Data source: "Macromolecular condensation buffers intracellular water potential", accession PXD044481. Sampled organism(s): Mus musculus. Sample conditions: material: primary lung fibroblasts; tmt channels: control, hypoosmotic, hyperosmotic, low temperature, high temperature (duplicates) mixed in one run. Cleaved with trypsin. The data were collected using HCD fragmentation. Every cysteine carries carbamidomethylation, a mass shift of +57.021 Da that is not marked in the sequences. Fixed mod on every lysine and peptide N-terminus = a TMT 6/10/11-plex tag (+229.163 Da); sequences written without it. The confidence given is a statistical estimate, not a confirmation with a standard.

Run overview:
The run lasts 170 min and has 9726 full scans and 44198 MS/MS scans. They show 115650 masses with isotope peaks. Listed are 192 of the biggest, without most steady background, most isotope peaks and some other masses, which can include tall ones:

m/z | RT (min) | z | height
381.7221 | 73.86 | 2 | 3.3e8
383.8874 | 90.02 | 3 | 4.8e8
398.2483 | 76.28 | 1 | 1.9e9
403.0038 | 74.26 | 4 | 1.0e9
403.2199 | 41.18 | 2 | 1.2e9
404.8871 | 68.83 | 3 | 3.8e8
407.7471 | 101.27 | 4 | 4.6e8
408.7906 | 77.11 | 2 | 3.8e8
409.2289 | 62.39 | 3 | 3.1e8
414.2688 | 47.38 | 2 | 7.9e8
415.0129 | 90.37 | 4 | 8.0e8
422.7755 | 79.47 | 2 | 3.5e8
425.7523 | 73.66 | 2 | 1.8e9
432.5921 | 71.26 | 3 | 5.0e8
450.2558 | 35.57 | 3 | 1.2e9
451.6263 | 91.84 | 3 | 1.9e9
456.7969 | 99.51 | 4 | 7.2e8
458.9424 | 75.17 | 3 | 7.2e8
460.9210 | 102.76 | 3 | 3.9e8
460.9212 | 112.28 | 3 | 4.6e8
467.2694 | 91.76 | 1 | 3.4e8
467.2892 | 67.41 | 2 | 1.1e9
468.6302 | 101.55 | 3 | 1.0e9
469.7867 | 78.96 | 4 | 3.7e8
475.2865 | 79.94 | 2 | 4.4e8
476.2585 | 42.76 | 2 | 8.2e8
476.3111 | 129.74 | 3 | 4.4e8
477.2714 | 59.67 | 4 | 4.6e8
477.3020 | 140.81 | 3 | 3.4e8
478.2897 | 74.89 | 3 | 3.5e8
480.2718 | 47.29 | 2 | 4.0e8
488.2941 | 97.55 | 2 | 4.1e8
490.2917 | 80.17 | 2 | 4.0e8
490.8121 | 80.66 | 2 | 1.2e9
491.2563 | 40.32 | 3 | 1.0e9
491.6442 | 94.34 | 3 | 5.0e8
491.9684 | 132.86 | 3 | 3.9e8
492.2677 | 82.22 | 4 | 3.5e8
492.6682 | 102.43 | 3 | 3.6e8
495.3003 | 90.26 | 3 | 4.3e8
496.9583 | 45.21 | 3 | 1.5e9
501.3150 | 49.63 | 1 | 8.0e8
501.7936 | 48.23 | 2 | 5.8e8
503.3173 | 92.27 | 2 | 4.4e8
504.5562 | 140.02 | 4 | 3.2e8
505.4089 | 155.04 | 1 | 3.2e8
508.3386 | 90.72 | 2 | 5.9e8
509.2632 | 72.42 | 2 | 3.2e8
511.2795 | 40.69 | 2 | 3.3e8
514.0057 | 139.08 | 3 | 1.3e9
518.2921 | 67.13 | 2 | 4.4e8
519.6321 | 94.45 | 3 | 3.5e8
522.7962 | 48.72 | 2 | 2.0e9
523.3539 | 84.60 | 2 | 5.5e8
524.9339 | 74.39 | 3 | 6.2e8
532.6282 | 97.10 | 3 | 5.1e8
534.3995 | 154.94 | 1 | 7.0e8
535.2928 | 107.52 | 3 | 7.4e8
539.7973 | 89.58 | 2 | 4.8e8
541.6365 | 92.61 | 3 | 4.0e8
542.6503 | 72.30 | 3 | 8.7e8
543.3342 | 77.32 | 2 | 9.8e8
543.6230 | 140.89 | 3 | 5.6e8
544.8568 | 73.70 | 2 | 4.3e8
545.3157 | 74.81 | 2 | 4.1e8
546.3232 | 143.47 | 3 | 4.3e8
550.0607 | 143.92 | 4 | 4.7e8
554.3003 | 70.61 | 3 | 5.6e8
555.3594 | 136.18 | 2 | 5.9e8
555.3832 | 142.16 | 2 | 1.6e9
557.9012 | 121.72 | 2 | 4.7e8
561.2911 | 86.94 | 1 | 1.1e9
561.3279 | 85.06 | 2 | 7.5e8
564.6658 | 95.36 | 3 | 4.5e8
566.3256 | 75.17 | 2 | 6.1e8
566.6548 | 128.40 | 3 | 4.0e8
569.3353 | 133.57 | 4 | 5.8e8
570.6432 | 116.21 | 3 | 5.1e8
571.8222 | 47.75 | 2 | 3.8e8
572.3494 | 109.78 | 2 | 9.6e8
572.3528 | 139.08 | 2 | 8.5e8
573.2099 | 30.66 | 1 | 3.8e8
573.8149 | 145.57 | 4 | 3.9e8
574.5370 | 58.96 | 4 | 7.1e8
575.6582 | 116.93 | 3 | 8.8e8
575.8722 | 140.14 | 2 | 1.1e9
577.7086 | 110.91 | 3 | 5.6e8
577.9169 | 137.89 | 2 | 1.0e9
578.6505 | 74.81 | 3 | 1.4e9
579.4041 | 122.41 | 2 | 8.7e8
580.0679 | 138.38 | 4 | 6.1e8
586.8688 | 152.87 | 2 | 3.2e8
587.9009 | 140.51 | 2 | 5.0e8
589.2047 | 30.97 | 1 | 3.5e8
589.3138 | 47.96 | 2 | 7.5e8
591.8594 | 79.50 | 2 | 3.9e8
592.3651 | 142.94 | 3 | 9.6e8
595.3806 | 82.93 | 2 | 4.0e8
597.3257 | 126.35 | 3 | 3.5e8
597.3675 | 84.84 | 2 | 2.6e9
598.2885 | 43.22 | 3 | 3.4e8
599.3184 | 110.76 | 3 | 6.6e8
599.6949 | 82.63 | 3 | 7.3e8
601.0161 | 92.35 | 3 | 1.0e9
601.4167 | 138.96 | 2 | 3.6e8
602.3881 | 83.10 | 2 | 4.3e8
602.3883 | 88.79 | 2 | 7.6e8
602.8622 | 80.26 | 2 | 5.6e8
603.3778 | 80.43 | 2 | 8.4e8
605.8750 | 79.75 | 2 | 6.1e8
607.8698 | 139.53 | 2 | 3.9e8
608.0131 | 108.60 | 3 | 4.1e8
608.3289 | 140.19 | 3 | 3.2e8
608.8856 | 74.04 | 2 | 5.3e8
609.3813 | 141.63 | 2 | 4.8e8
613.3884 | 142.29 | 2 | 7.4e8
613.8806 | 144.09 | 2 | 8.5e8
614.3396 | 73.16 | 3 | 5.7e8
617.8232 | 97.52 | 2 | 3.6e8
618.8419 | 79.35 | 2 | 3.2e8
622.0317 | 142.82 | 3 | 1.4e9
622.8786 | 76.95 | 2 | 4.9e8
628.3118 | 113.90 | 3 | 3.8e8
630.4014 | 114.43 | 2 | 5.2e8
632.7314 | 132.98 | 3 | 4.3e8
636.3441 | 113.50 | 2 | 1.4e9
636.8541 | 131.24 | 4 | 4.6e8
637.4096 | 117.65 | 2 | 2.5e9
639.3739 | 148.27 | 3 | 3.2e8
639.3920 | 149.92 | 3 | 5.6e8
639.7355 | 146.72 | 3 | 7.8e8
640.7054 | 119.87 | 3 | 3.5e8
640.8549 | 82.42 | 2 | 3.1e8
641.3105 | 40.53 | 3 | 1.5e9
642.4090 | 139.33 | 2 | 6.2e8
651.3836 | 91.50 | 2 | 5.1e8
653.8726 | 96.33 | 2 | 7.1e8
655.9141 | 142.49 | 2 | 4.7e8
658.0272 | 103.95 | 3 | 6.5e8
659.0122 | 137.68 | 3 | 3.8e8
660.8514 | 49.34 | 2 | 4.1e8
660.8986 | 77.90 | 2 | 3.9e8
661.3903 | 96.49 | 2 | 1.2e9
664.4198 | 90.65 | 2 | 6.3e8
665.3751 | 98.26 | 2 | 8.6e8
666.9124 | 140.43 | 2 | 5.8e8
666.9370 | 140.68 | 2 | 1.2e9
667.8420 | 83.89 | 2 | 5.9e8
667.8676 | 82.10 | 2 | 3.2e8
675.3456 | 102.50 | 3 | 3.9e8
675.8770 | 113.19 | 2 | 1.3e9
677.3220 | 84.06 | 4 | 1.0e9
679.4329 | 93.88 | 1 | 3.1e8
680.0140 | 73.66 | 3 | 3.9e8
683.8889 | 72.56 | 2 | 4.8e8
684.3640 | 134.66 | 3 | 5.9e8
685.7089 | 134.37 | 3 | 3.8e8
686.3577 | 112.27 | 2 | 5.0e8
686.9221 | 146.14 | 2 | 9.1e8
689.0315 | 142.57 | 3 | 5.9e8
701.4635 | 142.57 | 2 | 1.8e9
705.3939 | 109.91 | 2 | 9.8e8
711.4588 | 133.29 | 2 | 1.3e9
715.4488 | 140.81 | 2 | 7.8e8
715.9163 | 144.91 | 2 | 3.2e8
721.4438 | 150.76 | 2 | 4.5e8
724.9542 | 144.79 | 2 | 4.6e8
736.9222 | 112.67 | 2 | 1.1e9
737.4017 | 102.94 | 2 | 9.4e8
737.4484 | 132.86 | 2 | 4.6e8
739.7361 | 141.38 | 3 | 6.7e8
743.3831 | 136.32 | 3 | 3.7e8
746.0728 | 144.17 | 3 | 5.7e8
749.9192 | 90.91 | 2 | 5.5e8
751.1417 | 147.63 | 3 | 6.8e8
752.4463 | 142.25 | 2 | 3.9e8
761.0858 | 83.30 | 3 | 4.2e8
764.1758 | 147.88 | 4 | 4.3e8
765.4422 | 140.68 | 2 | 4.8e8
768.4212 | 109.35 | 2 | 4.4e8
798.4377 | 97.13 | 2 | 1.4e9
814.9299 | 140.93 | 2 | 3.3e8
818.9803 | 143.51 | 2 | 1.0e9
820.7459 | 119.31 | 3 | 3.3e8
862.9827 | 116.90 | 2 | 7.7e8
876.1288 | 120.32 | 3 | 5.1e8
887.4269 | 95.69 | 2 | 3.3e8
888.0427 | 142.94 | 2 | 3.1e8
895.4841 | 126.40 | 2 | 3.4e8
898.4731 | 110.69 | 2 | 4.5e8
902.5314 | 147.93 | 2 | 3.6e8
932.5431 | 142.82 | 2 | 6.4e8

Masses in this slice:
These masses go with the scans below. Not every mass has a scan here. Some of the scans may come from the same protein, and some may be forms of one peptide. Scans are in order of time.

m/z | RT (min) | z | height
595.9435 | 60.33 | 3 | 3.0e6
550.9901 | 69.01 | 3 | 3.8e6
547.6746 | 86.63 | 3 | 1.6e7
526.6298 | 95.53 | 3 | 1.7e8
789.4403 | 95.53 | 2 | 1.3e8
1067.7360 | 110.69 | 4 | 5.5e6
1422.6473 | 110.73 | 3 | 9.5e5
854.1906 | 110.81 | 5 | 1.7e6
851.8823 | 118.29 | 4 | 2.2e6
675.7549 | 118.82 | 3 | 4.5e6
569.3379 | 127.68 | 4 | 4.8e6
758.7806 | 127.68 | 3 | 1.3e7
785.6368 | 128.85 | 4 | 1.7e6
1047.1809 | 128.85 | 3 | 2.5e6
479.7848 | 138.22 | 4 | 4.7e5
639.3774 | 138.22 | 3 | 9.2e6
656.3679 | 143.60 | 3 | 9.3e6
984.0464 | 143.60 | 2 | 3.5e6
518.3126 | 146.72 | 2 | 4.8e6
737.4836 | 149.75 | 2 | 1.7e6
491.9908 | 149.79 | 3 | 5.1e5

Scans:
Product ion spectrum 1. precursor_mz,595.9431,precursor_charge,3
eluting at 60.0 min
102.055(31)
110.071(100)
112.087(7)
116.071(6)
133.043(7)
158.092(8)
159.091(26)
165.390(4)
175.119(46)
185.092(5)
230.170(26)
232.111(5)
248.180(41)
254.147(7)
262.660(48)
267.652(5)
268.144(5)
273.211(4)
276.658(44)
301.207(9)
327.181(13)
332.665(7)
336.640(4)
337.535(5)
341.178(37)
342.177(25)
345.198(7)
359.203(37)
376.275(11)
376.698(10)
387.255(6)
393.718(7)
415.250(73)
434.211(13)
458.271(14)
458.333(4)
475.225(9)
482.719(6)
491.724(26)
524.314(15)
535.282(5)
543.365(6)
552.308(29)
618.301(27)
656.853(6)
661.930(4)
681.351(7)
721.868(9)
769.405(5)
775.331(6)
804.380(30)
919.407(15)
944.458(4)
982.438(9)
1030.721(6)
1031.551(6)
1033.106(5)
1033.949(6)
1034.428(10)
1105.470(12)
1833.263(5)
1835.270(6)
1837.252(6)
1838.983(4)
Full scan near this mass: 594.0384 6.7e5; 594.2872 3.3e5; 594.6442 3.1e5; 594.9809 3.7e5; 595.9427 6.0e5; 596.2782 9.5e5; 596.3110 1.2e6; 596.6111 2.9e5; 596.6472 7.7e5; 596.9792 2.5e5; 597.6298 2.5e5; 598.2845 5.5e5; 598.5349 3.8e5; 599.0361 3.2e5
Putative peptide: ANHEADDWCVPSR
Probability: 0.99
Alternative assignments: none
From: [Pyruvate dehydrogenase (acetyl-transferring)] kinase isozyme 1, mitochondrial (Pdk1, Q8BFP9)
Fragment assignments:
mz,ion
102.055,immonium E
110.071,immonium H
112.087,immonium R-17
133.043,immonium C(cam)
158.092,y1-17
159.091,immonium W
175.119,y1
185.092,int(PS)
230.170,cleaved tag
267.652,b3-18^2
268.144,b3-17^2
273.211,a1
276.658,b3^2
301.207,b1
332.665,b4-17^2
341.178,b4^2
342.177,y3-17
359.203,y3
376.698,b5^2
387.255,a2
415.250,b2
434.211,b6^2
458.271,y4
482.719,b7-18^2
491.724,b7^2
524.314,a3
535.282,b3-17
552.308,b3
618.301,y5
681.351,b4
804.380,y6
919.407,y7
982.438,b7
1034.428,y8
1105.470,y9

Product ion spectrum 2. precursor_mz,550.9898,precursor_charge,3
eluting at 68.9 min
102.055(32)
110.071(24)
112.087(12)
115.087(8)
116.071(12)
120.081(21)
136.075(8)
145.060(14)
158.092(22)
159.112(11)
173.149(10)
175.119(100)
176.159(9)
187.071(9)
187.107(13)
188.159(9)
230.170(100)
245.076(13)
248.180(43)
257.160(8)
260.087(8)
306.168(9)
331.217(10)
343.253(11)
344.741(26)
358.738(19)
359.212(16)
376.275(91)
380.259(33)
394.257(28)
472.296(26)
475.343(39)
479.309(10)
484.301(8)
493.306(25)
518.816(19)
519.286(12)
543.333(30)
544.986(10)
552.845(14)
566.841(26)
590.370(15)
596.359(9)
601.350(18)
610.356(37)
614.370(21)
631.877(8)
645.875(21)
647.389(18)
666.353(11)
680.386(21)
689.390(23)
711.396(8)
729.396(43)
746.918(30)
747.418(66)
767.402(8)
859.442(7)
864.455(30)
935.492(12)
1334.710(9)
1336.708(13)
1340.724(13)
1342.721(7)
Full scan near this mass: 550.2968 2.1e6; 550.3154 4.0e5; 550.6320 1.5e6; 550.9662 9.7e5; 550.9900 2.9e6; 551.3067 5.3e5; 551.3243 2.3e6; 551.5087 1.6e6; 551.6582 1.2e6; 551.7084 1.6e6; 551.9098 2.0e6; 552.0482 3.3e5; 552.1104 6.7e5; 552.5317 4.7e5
Putative peptide: EKAPTFSASVR
Probability: 0.99
Alternative assignments: none
From: Apoptotic chromatin condensation inducer in the nucleus (Acin1, Q9JIX8)
Fragment assignments:
mz,ion
102.055,immonium E
112.087,immonium R-17
120.081,immonium F
158.092,y1-17
175.119,y1
230.170,cleaved tag
257.160,y2-17
331.217,a1
358.738,b2^2
359.212,b1
394.257,b3^2
484.301,b5-18^2
493.306,b5^2
519.286,y5
544.986,precursor-18^3
566.841,b6^2
601.350,b7-18^2
610.356,b7^2
645.875,b8^2
666.353,y6
680.386,b9-18^2
689.390,b9^2
767.402,y7
864.455,y8
935.492,y9

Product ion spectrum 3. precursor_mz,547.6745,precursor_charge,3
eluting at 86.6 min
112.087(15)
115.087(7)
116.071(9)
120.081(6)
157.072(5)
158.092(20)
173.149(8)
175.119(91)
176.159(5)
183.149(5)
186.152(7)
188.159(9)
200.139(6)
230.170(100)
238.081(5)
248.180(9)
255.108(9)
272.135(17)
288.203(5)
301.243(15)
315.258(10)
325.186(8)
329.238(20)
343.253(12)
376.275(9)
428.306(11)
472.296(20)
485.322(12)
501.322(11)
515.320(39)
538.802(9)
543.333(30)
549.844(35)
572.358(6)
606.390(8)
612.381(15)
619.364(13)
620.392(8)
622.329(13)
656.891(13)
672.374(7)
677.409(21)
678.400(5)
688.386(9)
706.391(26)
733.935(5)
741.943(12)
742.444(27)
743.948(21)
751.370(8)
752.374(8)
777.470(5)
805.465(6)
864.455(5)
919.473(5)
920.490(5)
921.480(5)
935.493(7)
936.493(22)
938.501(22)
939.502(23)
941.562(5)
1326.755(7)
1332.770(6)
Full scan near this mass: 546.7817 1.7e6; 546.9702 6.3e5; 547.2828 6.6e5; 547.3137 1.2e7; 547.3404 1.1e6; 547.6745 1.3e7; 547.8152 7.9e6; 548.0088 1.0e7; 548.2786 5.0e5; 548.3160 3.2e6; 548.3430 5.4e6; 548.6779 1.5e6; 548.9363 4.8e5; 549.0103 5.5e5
Putative peptide: VVDEKPLNIR
Probability: 0.99
Alternative assignments: none
From: Apoptotic chromatin condensation inducer in the nucleus (Acin1, Q9JIX8)
Fragment assignments:
mz,ion
112.087,immonium R-17
158.092,y1-17
175.119,y1
230.170,cleaved tag
288.203,y2
301.243,a1
325.186,int(PLN)
329.238,b1
428.306,b2
485.322,y6^2
543.333,b3
549.844,y7^2
612.381,y5
620.392,b7^2
656.891,y9^2
672.374,b4
677.409,b8^2
Probable co-eluting peptide: LEFSVNR [z=2] - b2 472.296, b3 619.364, y5 622.329, b4 706.391, y6 751.370, b5 805.465

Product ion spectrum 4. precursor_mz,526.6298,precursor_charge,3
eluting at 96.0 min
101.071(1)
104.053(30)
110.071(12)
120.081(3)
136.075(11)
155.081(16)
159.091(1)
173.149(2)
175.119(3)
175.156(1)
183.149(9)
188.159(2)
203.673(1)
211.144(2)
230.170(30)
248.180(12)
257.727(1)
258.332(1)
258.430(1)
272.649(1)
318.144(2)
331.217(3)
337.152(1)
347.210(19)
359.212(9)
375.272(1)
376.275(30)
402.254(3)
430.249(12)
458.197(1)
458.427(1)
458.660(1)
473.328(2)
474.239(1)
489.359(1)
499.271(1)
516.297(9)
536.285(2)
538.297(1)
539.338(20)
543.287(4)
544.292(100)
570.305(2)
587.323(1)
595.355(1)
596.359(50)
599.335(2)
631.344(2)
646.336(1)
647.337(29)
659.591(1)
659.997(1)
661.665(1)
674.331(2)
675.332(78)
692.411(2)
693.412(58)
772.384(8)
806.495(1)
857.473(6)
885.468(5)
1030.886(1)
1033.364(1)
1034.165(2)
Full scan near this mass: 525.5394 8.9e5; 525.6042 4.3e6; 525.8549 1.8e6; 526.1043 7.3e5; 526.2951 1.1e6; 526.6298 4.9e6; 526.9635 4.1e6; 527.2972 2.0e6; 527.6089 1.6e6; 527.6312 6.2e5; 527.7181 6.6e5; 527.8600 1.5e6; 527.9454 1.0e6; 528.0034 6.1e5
Putative peptide: EANMPLPGYK
Probability: 0.99
Alternative assignments: none
From: Plastin-3 (Pls3, Q99K51)
Fragment assignments:
mz,ion
104.053,immonium M
136.075,immonium Y
155.081,int(PG)
183.149,int(PL-28)
211.144,int(PL)
230.170,cleaved tag
318.144,int(PGY)
331.217,a1
347.210,y4^2
359.212,b1
376.275,y1
402.254,a2
430.249,b2
516.297,a3
539.338,y2
544.292,b3
596.359,y3
647.337,a4
675.332,b4
693.412,y4
772.384,b5
806.495,y5
857.473,a6
885.468,b6

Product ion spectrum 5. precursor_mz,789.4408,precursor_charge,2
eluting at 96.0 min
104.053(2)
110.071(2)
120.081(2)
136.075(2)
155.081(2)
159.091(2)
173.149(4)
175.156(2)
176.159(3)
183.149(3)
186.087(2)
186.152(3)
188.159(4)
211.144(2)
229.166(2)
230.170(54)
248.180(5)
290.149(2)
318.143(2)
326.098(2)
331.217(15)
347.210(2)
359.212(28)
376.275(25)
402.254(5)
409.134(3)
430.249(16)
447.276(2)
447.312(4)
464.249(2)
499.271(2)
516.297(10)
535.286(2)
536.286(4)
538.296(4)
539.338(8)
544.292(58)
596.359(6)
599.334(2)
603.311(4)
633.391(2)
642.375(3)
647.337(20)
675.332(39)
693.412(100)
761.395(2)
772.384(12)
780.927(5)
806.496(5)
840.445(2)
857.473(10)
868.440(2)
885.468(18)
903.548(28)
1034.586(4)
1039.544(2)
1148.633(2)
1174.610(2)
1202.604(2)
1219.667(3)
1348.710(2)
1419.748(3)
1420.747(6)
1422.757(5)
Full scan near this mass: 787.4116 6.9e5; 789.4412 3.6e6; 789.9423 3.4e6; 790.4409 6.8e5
Same neutral mass as scan 4, in a different charge state and at about the same time. Shared peaks include that scan's b4, b5, b6, y1, y2, y3, y4 and y5.
Putative peptide: EANMPLPGYK
Probability: 0.99
Alternative assignments: none
From: Plastin-3 (Pls3, Q99K51)
Fragment assignments:
mz,ion
104.053,immonium M
136.075,immonium Y
155.081,int(PG)
183.149,int(PL-28)
186.087,int(AN)
211.144,int(PL)
230.170,cleaved tag
318.143,int(PGY)
331.217,a1
359.212,b1
376.275,y1
402.254,a2
430.249,b2
516.297,a3
539.338,y2
544.292,b3
596.359,y3
647.337,a4
675.332,b4
693.412,y4
772.384,b5
780.927,precursor-17^2
806.496,y5
857.473,a6
868.440,b6-17
885.468,b6
903.548,y6
1034.586,y7
1039.544,b8
1148.633,y8
1174.610,a9
1202.604,b9
1219.667,y9

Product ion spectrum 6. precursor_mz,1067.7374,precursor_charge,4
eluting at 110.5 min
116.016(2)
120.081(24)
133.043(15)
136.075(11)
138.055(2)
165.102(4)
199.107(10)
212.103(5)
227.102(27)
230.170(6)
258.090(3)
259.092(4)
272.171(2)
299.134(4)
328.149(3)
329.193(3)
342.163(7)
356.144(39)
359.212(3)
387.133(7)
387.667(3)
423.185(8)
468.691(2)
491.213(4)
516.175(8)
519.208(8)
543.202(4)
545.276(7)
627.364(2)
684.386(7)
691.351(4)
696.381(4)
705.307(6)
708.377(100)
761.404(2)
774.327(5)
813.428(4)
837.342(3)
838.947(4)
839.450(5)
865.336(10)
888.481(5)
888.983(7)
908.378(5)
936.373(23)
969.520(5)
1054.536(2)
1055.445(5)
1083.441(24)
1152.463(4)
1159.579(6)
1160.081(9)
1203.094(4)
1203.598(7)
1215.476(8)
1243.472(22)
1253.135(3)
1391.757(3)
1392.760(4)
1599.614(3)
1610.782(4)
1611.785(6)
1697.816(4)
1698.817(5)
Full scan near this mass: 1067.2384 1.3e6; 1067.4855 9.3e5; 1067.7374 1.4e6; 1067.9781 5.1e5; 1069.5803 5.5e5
Putative peptide: EGECCAFCPEEYVSPNSEDVGVEGPKGDPGPQGPR via the M+3 peak
Probability: 0.90
Alternative assignments: none
From: Collagen alpha-1(I) chain (Col1a1, P11087)
Fragment assignments:
mz,ion
120.081,immonium F
133.043,immonium C(cam)
136.075,immonium Y
165.102,y3^2
199.107,int(PE-28)
212.103,int(PN)
227.102,int(PE)
230.170,cleaved tag
258.090,int(CP)
259.092,int(EE)
272.171,y2
299.134,int(SPN)
329.193,y3
356.144,int(PEE)
359.212,b1
387.133,int(CPE)
516.175,int(CPEE)
519.208,int(PEEY)
543.202,int(PNSED)
545.276,b3
627.364,int(PKGD)
691.351,y7-17
696.381,y12^2
705.307,b4
708.377,y7
837.342,a5
838.947,y15^2
839.450,y15^2 iso1
865.336,b5
888.481,y16^2
888.983,y16^2 iso1
908.378,a6
936.373,b6
1055.445,a7
1083.441,b7
1159.579,y21^2
1160.081,y21^2 iso1
1203.094,y22^2
1203.598,y22^2 iso1
1215.476,a8
1243.472,b8
1391.757,y12
1392.760,y12 iso1

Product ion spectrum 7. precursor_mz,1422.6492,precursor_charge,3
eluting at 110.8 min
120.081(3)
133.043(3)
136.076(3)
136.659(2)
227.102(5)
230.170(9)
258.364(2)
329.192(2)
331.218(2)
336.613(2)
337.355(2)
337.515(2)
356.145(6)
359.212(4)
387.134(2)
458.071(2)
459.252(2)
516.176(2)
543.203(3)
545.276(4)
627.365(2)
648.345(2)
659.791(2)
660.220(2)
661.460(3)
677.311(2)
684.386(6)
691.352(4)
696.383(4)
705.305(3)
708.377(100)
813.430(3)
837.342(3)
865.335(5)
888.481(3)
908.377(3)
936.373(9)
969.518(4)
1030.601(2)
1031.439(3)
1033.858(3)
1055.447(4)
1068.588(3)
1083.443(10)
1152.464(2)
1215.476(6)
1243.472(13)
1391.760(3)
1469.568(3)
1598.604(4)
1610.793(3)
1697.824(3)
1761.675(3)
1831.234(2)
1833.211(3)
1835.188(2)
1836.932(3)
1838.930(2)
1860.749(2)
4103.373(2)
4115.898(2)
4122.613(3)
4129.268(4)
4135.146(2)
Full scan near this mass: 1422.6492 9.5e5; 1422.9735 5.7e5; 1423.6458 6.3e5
Putative peptide: EGECCAFCPEEYVSPNSEDVGVEGPKGDPGPQGPR via the M+1 peak
Probability: 0.85
Alternative assignments: none
From: Collagen alpha-1(I) chain (Col1a1, P11087)
Fragment assignments:
mz,ion
120.081,immonium F
133.043,immonium C(cam)
136.076,immonium Y
227.102,int(PE)
230.170,cleaved tag
329.192,y3
331.218,a1
356.145,int(PEE)
359.212,b1
387.134,int(CPE)
516.176,int(CPEE)
543.203,int(PNSED)
545.276,b3
627.365,int(PKGD)
677.311,a4
691.352,y7-17
696.383,y12^2
705.305,b4
708.377,y7
837.342,a5
865.335,b5
888.481,y16^2
908.377,a6
936.373,b6
1055.447,a7
1083.443,b7
1215.476,a8
1243.472,b8
1391.760,y12
1469.568,b10
1598.604,b11
1761.675,b12
1860.749,b13

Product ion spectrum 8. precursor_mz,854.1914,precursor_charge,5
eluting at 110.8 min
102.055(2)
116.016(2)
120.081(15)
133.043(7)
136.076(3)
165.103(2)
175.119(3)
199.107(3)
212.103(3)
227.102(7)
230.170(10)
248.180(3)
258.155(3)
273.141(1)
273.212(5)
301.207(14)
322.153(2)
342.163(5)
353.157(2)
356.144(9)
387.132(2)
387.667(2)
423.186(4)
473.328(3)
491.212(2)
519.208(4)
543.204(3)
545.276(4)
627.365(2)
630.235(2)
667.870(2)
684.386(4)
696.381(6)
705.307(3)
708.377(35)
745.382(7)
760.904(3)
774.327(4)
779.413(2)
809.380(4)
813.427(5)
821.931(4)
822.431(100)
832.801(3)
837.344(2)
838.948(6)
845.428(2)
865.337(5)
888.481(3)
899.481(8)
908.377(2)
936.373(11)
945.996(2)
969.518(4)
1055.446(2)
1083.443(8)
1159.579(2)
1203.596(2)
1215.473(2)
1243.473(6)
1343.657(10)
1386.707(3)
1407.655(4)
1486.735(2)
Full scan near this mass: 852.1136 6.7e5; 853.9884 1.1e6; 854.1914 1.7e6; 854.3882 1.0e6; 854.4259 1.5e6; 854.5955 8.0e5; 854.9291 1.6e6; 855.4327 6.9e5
Putative peptide: EGECCAFCPEEYVSPNSEDVGVEGPKGDPGPQGPR via the M+2 peak
Probability: 0.90
Alternative assignments: none
From: Collagen alpha-1(I) chain (Col1a1, P11087)
Fragment assignments:
mz,ion
102.055,immonium E
120.081,immonium F
133.043,immonium C(cam)
136.076,immonium Y
175.119,y1
230.170,cleaved tag
356.144,int(PEE)
387.132,int(CPE)
519.208,int(PEEY)
543.204,int(PNSED)
545.276,b3
627.365,int(PKGD)
667.870,y11^2
696.381,y12^2
705.307,b4
708.377,y7
760.904,y13^2
837.344,a5
838.948,y15^2
865.337,b5
888.481,y16^2
908.377,a6
936.373,b6
945.996,y17^2
1055.446,a7
1083.443,b7
1159.579,y21^2
1215.473,a8
1243.473,b8

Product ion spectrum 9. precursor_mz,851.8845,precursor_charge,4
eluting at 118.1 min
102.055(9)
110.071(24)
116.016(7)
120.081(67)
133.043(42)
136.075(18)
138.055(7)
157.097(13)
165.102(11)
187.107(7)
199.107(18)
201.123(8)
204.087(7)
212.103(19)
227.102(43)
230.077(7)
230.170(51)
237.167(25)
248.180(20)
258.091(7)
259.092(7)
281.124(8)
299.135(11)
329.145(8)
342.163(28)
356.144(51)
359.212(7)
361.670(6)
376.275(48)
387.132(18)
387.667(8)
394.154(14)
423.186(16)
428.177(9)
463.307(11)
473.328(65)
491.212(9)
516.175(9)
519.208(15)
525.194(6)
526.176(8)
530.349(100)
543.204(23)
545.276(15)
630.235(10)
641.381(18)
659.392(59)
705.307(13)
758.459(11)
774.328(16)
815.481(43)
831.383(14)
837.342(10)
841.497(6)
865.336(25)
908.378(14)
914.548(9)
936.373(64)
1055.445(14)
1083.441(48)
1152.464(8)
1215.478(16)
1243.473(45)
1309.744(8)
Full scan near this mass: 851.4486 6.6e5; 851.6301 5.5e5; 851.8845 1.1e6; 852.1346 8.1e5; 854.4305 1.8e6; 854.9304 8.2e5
Putative peptide: EGECCAFCPEEYVSPNSEDVGVEGPK via the M+1 peak
Probability: 0.98
Alternative assignments: none
From: Collagen alpha-1(I) chain (Col1a1, P11087)
Fragment assignments:
mz,ion
102.055,immonium E
120.081,immonium F
133.043,immonium C(cam)
136.075,immonium Y
157.097,int(VG)
187.107,int(VS)
199.107,int(PE-28)
212.103,int(PN)
227.102,int(PE)
230.170,cleaved tag
237.167,y2^2
258.091,int(CP)
259.092,int(EE)
281.124,int(SPN-18)
299.135,int(SPN)
356.144,int(PEE)
359.212,b1
376.275,y1
387.132,int(CPE)
428.177,int(PNSE)
473.328,y2
516.175,int(CPEE)
519.208,int(PEEY)
530.349,y3
543.204,int(PNSED)
545.276,b3
641.381,y4-18
659.392,y4
705.307,b4
758.459,y5
815.481,y6
837.342,a5
865.336,b5
908.378,a6
914.548,y7
936.373,b6
1055.445,a7
1083.441,b7
1215.478,a8
1243.473,b8

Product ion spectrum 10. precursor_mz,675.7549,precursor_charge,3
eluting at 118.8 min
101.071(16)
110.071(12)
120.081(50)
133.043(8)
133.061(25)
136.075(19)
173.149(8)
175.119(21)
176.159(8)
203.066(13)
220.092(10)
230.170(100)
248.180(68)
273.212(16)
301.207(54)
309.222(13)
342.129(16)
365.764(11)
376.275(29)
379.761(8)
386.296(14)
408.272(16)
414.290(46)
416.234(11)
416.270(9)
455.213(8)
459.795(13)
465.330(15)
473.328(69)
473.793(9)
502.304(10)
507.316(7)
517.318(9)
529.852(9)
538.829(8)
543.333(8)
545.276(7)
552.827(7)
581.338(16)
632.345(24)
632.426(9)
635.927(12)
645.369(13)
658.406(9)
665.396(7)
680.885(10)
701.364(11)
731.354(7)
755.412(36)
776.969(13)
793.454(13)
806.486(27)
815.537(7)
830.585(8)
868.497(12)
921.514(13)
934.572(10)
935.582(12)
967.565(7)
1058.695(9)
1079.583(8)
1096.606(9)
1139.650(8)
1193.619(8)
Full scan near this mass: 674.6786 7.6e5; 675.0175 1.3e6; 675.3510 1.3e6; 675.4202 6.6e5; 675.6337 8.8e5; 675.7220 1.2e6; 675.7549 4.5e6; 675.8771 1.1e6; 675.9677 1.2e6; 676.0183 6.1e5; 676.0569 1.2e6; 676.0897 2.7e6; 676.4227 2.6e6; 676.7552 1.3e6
Putative peptide: ALPEDLVEVKPK
Probability: 0.99
Alternative assignments: none
From: Plastin-3 (Pls3, Q99K51)
Fragment assignments:
mz,ion
230.170,cleaved tag
273.212,a1
301.207,b1
342.129,int(PED)
376.275,y1
386.296,a2
414.290,b2
455.213,int(LPED)
465.330,y4^2
473.328,y2
529.852,y5^2
635.927,y7^2
755.412,b5
776.969,b10^2
806.486,y10^2
830.585,y3
868.497,b6
967.565,b7
1058.695,y5
1096.606,b8

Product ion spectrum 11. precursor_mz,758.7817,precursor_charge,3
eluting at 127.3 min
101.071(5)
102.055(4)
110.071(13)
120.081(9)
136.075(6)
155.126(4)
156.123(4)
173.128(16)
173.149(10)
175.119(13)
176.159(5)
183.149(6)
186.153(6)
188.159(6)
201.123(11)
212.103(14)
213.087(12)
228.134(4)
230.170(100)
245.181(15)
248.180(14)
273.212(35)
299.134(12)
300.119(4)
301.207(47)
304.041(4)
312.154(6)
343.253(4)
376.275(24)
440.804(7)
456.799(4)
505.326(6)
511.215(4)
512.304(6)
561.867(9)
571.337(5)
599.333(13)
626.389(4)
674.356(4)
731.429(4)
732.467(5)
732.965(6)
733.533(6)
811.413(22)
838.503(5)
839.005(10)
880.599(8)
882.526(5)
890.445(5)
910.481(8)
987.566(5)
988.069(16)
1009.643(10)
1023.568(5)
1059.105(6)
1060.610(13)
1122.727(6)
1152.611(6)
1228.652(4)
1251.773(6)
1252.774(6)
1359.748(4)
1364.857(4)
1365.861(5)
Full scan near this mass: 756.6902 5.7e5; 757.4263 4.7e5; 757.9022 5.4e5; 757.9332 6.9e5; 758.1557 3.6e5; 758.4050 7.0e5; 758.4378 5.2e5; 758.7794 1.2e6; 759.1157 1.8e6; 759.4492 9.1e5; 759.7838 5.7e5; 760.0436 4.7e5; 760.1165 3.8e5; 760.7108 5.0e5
Putative peptide: APNSPDVLEIEFKK
Probability: 0.99
Alternative assignments: none
From: Argininosuccinate synthase (Ass1, P16460)
Fragment assignments:
mz,ion
102.055,immonium E
120.081,immonium F
230.170,cleaved tag
273.212,a1
299.134,int(PNS)
300.119,int(SPD)
301.207,b1
312.154,int(PDV)
376.275,y1
440.804,y3^2
505.326,y4^2
511.215,int(PNSPD)
512.304,b3
561.867,y5^2
571.337,a4
599.333,b4
626.389,y6^2
732.467,y8^2
732.965,y8^2 iso1
733.533,y2
811.413,b6
838.503,y10^2
880.599,y3
910.481,b7
987.566,y13^2
1009.643,y4
1023.568,b8
1122.727,y5
1152.611,b9
1251.773,y6
1252.774,y6 iso1
1364.857,y7
1365.861,y7 iso1

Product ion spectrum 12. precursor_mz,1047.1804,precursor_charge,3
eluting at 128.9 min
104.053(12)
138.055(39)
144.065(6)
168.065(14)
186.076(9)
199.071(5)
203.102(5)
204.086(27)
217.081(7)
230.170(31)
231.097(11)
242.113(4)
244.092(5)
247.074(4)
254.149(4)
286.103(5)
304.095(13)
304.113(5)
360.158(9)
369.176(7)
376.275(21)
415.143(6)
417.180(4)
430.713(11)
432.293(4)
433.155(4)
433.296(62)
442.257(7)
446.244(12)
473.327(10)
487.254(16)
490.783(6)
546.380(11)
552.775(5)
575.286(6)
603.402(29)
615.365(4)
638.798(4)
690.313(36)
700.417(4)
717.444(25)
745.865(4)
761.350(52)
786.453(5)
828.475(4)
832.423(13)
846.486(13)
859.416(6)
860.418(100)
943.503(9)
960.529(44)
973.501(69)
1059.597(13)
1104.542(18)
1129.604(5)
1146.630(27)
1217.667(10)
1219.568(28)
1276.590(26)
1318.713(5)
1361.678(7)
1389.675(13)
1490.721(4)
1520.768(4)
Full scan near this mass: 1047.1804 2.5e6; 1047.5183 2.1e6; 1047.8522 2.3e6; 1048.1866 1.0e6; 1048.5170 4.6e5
Putative peptide: TDEDAVLMDGLTESDTASVNENGLGK
Probability: 0.99
Alternative assignments: none
From: Isoform A of RNA-binding protein FXR1 (Fxr1, Q61584-2)
Fragment assignments:
mz,ion
104.053,immonium M
199.071,int(ES-18)
203.102,int(TE-28)
217.081,int(ES)
230.170,cleaved tag
231.097,int(TE)
244.092,int(NE)
247.074,int(MD)
286.103,int(SDT-18)
304.095,int(MDG)
304.113,int(SDT)
360.158,int(LMD)
376.275,y1
417.180,int(LMDG)
433.155,int(TESD)
433.296,y2
446.244,b2
546.380,y3
575.286,b3
603.402,y4
690.313,b4
700.417,y5-17
717.444,y5
761.350,b5
828.475,y6-18
832.423,a6
846.486,y6
860.418,b6
943.503,y7-17
960.529,y7
973.501,b7
1059.597,y8
1104.542,b8
1129.604,y9-17
1146.630,y9
1217.667,y10
1219.568,b9
1276.590,b10
1318.713,y11
1361.678,a11
1389.675,b11
1490.721,b12
1520.768,y13

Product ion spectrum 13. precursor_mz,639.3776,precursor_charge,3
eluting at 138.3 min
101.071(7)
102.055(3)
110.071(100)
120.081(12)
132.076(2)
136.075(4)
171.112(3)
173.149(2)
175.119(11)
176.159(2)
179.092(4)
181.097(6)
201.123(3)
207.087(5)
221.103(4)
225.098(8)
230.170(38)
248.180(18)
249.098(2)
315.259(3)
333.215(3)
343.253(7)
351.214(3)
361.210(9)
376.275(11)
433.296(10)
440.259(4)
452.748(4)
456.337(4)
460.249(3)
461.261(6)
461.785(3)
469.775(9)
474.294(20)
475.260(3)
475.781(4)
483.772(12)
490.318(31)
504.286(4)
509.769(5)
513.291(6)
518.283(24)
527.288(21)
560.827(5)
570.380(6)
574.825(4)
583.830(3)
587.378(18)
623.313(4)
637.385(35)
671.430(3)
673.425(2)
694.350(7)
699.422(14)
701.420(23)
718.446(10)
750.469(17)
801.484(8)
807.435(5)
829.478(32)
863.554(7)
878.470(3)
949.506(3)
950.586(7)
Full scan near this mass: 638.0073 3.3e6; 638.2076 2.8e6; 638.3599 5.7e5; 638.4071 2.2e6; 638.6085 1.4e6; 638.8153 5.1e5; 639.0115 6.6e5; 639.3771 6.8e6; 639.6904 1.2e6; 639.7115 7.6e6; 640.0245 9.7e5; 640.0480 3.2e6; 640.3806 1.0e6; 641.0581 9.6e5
Putative peptide: MLLNQHSLLFGGK
Probability: 0.99
Alternative assignments: none
From: [Pyruvate dehydrogenase (acetyl-transferring)] kinase isozyme 1, mitochondrial (Pdk1, Q8BFP9)
Fragment assignments:
mz,ion
101.071,immonium Q
110.071,immonium H
120.081,immonium F
201.123,int(SL)
207.087,int(HS-18)
225.098,int(HS)
230.170,cleaved tag
333.215,a1
361.210,b1
376.275,y1
433.296,y2
474.294,b2
475.260,b6-17^2
483.772,b6^2
490.318,y3
518.283,b7-18^2
527.288,b7^2
574.825,b8-18^2
583.830,b8^2
587.378,b3
637.385,y4
673.425,a4
701.420,b4
750.469,y5
801.484,a5
829.478,b5
863.554,y6
949.506,b6-17
950.586,y7
Probable co-eluting peptide: IINEPTAAAIAYGLDR [z=3] - y1 175.119, b2 456.337, y4 460.249, b3 570.380, y5 623.313, y6 694.350, b4 699.422, y7 807.435, y8 878.470

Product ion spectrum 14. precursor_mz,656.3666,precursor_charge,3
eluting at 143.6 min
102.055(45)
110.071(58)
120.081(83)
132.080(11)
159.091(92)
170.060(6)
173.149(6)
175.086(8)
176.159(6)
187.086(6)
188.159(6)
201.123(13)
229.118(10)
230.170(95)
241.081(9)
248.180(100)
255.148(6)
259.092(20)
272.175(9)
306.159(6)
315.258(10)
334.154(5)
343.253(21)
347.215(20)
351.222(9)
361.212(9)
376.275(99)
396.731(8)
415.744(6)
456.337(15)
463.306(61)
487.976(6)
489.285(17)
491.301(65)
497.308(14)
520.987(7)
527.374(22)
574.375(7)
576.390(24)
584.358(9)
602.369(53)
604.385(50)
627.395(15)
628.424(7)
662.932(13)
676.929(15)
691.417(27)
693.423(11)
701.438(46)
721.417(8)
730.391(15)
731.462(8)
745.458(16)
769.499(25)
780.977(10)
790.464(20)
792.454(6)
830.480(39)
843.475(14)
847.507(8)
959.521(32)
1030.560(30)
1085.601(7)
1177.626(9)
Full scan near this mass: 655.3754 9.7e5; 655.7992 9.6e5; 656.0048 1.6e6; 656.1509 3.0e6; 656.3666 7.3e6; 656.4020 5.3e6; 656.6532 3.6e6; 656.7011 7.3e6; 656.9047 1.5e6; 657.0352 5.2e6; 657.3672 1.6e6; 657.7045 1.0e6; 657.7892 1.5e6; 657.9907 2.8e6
Putative peptide: TGTLVEEAFWIDK
Probability: 0.99
Alternative assignments: none
From: Apoptotic chromatin condensation inducer in the nucleus (Acin1, Q9JIX8)
Fragment assignments:
mz,ion
102.055,immonium E
120.081,immonium F
159.091,immonium W
201.123,int(VE-28)
229.118,int(VE)
230.170,cleaved tag
241.081,int(EE-18)
259.092,int(EE)
306.159,int(FW-28)
334.154,int(FW)
376.275,y1
489.285,b3
491.301,y2
574.375,a4
584.358,b4-18
602.369,b4
604.385,y3
701.438,b5
790.464,y4
830.480,b6
959.521,b7
1030.560,b8
1177.626,b9

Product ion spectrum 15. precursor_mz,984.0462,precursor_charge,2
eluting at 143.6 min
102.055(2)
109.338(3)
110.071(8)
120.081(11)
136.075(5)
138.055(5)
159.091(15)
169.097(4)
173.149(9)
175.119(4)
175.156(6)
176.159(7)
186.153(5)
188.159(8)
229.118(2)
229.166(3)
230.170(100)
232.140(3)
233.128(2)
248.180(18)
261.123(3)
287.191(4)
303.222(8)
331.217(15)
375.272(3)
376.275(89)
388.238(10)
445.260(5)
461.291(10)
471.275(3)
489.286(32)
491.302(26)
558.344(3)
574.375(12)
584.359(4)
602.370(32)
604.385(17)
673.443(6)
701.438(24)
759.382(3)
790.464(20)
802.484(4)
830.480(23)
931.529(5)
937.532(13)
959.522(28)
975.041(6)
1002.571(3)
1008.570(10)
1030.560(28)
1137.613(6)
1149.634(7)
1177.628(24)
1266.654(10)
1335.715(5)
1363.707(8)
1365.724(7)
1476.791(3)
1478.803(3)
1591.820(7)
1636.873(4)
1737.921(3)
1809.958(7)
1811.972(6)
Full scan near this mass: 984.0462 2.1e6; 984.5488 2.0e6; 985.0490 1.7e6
The same neutral mass as scan 14, at another charge and at about the same time. Recurring here: that scan's b6, b7, b8, b9, y1, y2, y3 and y4.
Putative peptide: TGTLVEEAFWIDK
Probability: 0.99
Alternative assignments: none
From: Apoptotic chromatin condensation inducer in the nucleus (Acin1, Q9JIX8)
Fragment assignments:
mz,ion
102.055,immonium E
120.081,immonium F
159.091,immonium W
229.118,int(VE)
230.170,cleaved tag
303.222,a1
331.217,b1
376.275,y1
388.238,b2
461.291,a3
471.275,b3-18
489.286,b3
491.302,y2
574.375,a4
584.359,b4-18
602.370,b4
604.385,y3
673.443,a5
701.438,b5
790.464,y4
802.484,a6
830.480,b6
931.529,a7
937.532,y5
959.522,b7
975.041,precursor-18^2
1002.571,a8
1008.570,y6
1030.560,b8
1137.613,y7
1149.634,a9
1177.628,b9
1266.654,y8
1335.715,a10
1363.707,b10
1365.724,y9
1476.791,b11
1478.803,y10
1591.820,b12
1636.873,y12

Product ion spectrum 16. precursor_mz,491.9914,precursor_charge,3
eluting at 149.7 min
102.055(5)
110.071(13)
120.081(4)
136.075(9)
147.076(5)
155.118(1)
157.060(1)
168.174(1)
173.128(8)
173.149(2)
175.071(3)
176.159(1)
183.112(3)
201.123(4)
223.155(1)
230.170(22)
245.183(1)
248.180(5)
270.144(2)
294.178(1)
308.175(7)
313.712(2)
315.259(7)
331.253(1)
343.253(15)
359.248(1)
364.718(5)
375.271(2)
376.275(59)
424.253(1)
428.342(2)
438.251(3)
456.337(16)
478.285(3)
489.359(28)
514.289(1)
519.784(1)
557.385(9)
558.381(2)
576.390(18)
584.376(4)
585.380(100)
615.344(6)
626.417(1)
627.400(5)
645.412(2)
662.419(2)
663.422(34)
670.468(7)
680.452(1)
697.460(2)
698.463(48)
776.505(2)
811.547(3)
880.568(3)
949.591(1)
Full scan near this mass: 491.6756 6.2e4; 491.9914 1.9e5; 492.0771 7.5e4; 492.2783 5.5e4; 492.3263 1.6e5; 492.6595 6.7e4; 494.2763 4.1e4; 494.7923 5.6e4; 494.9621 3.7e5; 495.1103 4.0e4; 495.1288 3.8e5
Putative peptide: ILEIISSLK
Probability: 0.99
Alternative assignments: none
From: Beta-hexosaminidase subunit beta (Hexb, P20060)
Fragment assignments:
mz,ion
102.055,immonium E
147.076,int(SS-28)
157.060,int(SS-18)
173.128,int(IS-28)
175.071,int(SS)
183.112,int(IS-18)
201.123,int(IS)
230.170,cleaved tag
245.183,y2^2
315.259,a1
343.253,b1
359.248,y1-17
376.275,y1
428.342,a2
456.337,b2
489.359,y2
557.385,a3
558.381,y3-18
576.390,y3
585.380,b3
645.412,y4-18
663.422,y4
670.468,a4
680.452,b4-18
698.463,b4
776.505,y5
811.547,b5
880.568,b6-18

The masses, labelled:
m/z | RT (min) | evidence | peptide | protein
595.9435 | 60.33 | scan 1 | ANHEADDWCVPSR | Pdk1
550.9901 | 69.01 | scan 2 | EKAPTFSASVR | Acin1
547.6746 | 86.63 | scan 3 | VVDEKPLNIR | Acin1
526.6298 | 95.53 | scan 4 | EANMPLPGYK | Pls3
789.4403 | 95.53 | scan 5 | EANMPLPGYK | Pls3
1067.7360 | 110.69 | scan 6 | EGECCAFCPEEYVSPNSEDVGVEGPKGDPGPQGPR via the M+3 peak | Col1a1
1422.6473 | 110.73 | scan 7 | EGECCAFCPEEYVSPNSEDVGVEGPKGDPGPQGPR via the M+1 peak | Col1a1
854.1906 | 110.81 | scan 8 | EGECCAFCPEEYVSPNSEDVGVEGPKGDPGPQGPR via the M+2 peak | Col1a1
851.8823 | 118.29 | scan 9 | EGECCAFCPEEYVSPNSEDVGVEGPK via the M+1 peak | Col1a1
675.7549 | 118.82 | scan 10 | ALPEDLVEVKPK | Pls3
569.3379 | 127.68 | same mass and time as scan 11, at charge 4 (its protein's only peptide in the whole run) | APNSPDVLEIEFKK | Ass1 (rests on one peptide)
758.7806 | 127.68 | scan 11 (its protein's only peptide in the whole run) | APNSPDVLEIEFKK | Ass1 (rests on one peptide)
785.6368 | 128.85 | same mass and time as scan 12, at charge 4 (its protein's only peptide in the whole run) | TDEDAVLMDGLTESDTASVNENGLGK | Fxr1 (rests on one peptide)
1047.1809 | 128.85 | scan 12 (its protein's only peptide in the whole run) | TDEDAVLMDGLTESDTASVNENGLGK | Fxr1 (rests on one peptide)
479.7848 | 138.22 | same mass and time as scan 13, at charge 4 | MLLNQHSLLFGGK | Pdk1
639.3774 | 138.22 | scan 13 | MLLNQHSLLFGGK | Pdk1
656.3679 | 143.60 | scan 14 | TGTLVEEAFWIDK | Acin1
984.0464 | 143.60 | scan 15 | TGTLVEEAFWIDK | Acin1
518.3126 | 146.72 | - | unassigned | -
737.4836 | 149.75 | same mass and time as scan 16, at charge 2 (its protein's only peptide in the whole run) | ILEIISSLK | Hexb (rests on one peptide)
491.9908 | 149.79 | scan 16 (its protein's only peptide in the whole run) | ILEIISSLK | Hexb (rests on one peptide)

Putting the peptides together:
- Scans 1 and 13: 2 peptides of [Pyruvate dehydrogenase (acetyl-transferring)] kinase isozyme 1, mitochondrial (Pdk1, Q8BFP9). These scans cover residues 193-205 and 411-423 of its 434 residues.
- Scans 2, 3, 14 and 15: 3 peptides of Apoptotic chromatin condensation inducer in the nucleus (Acin1, Q9JIX8). These scans cover residues 322-331, 695-705 and 1034-1046 of its 1338 residues.
- Scans 4, 5 and 10: 2 peptides of Plastin-3 (Pls3, Q99K51). These scans cover residues 43-52 and 602-613 of its 630 residues.
- Scans 6, 7, 8 and 9: 2 peptides of Collagen alpha-1(I) chain (Col1a1, P11087). These scans cover residues 79-113 of its 1453 residues.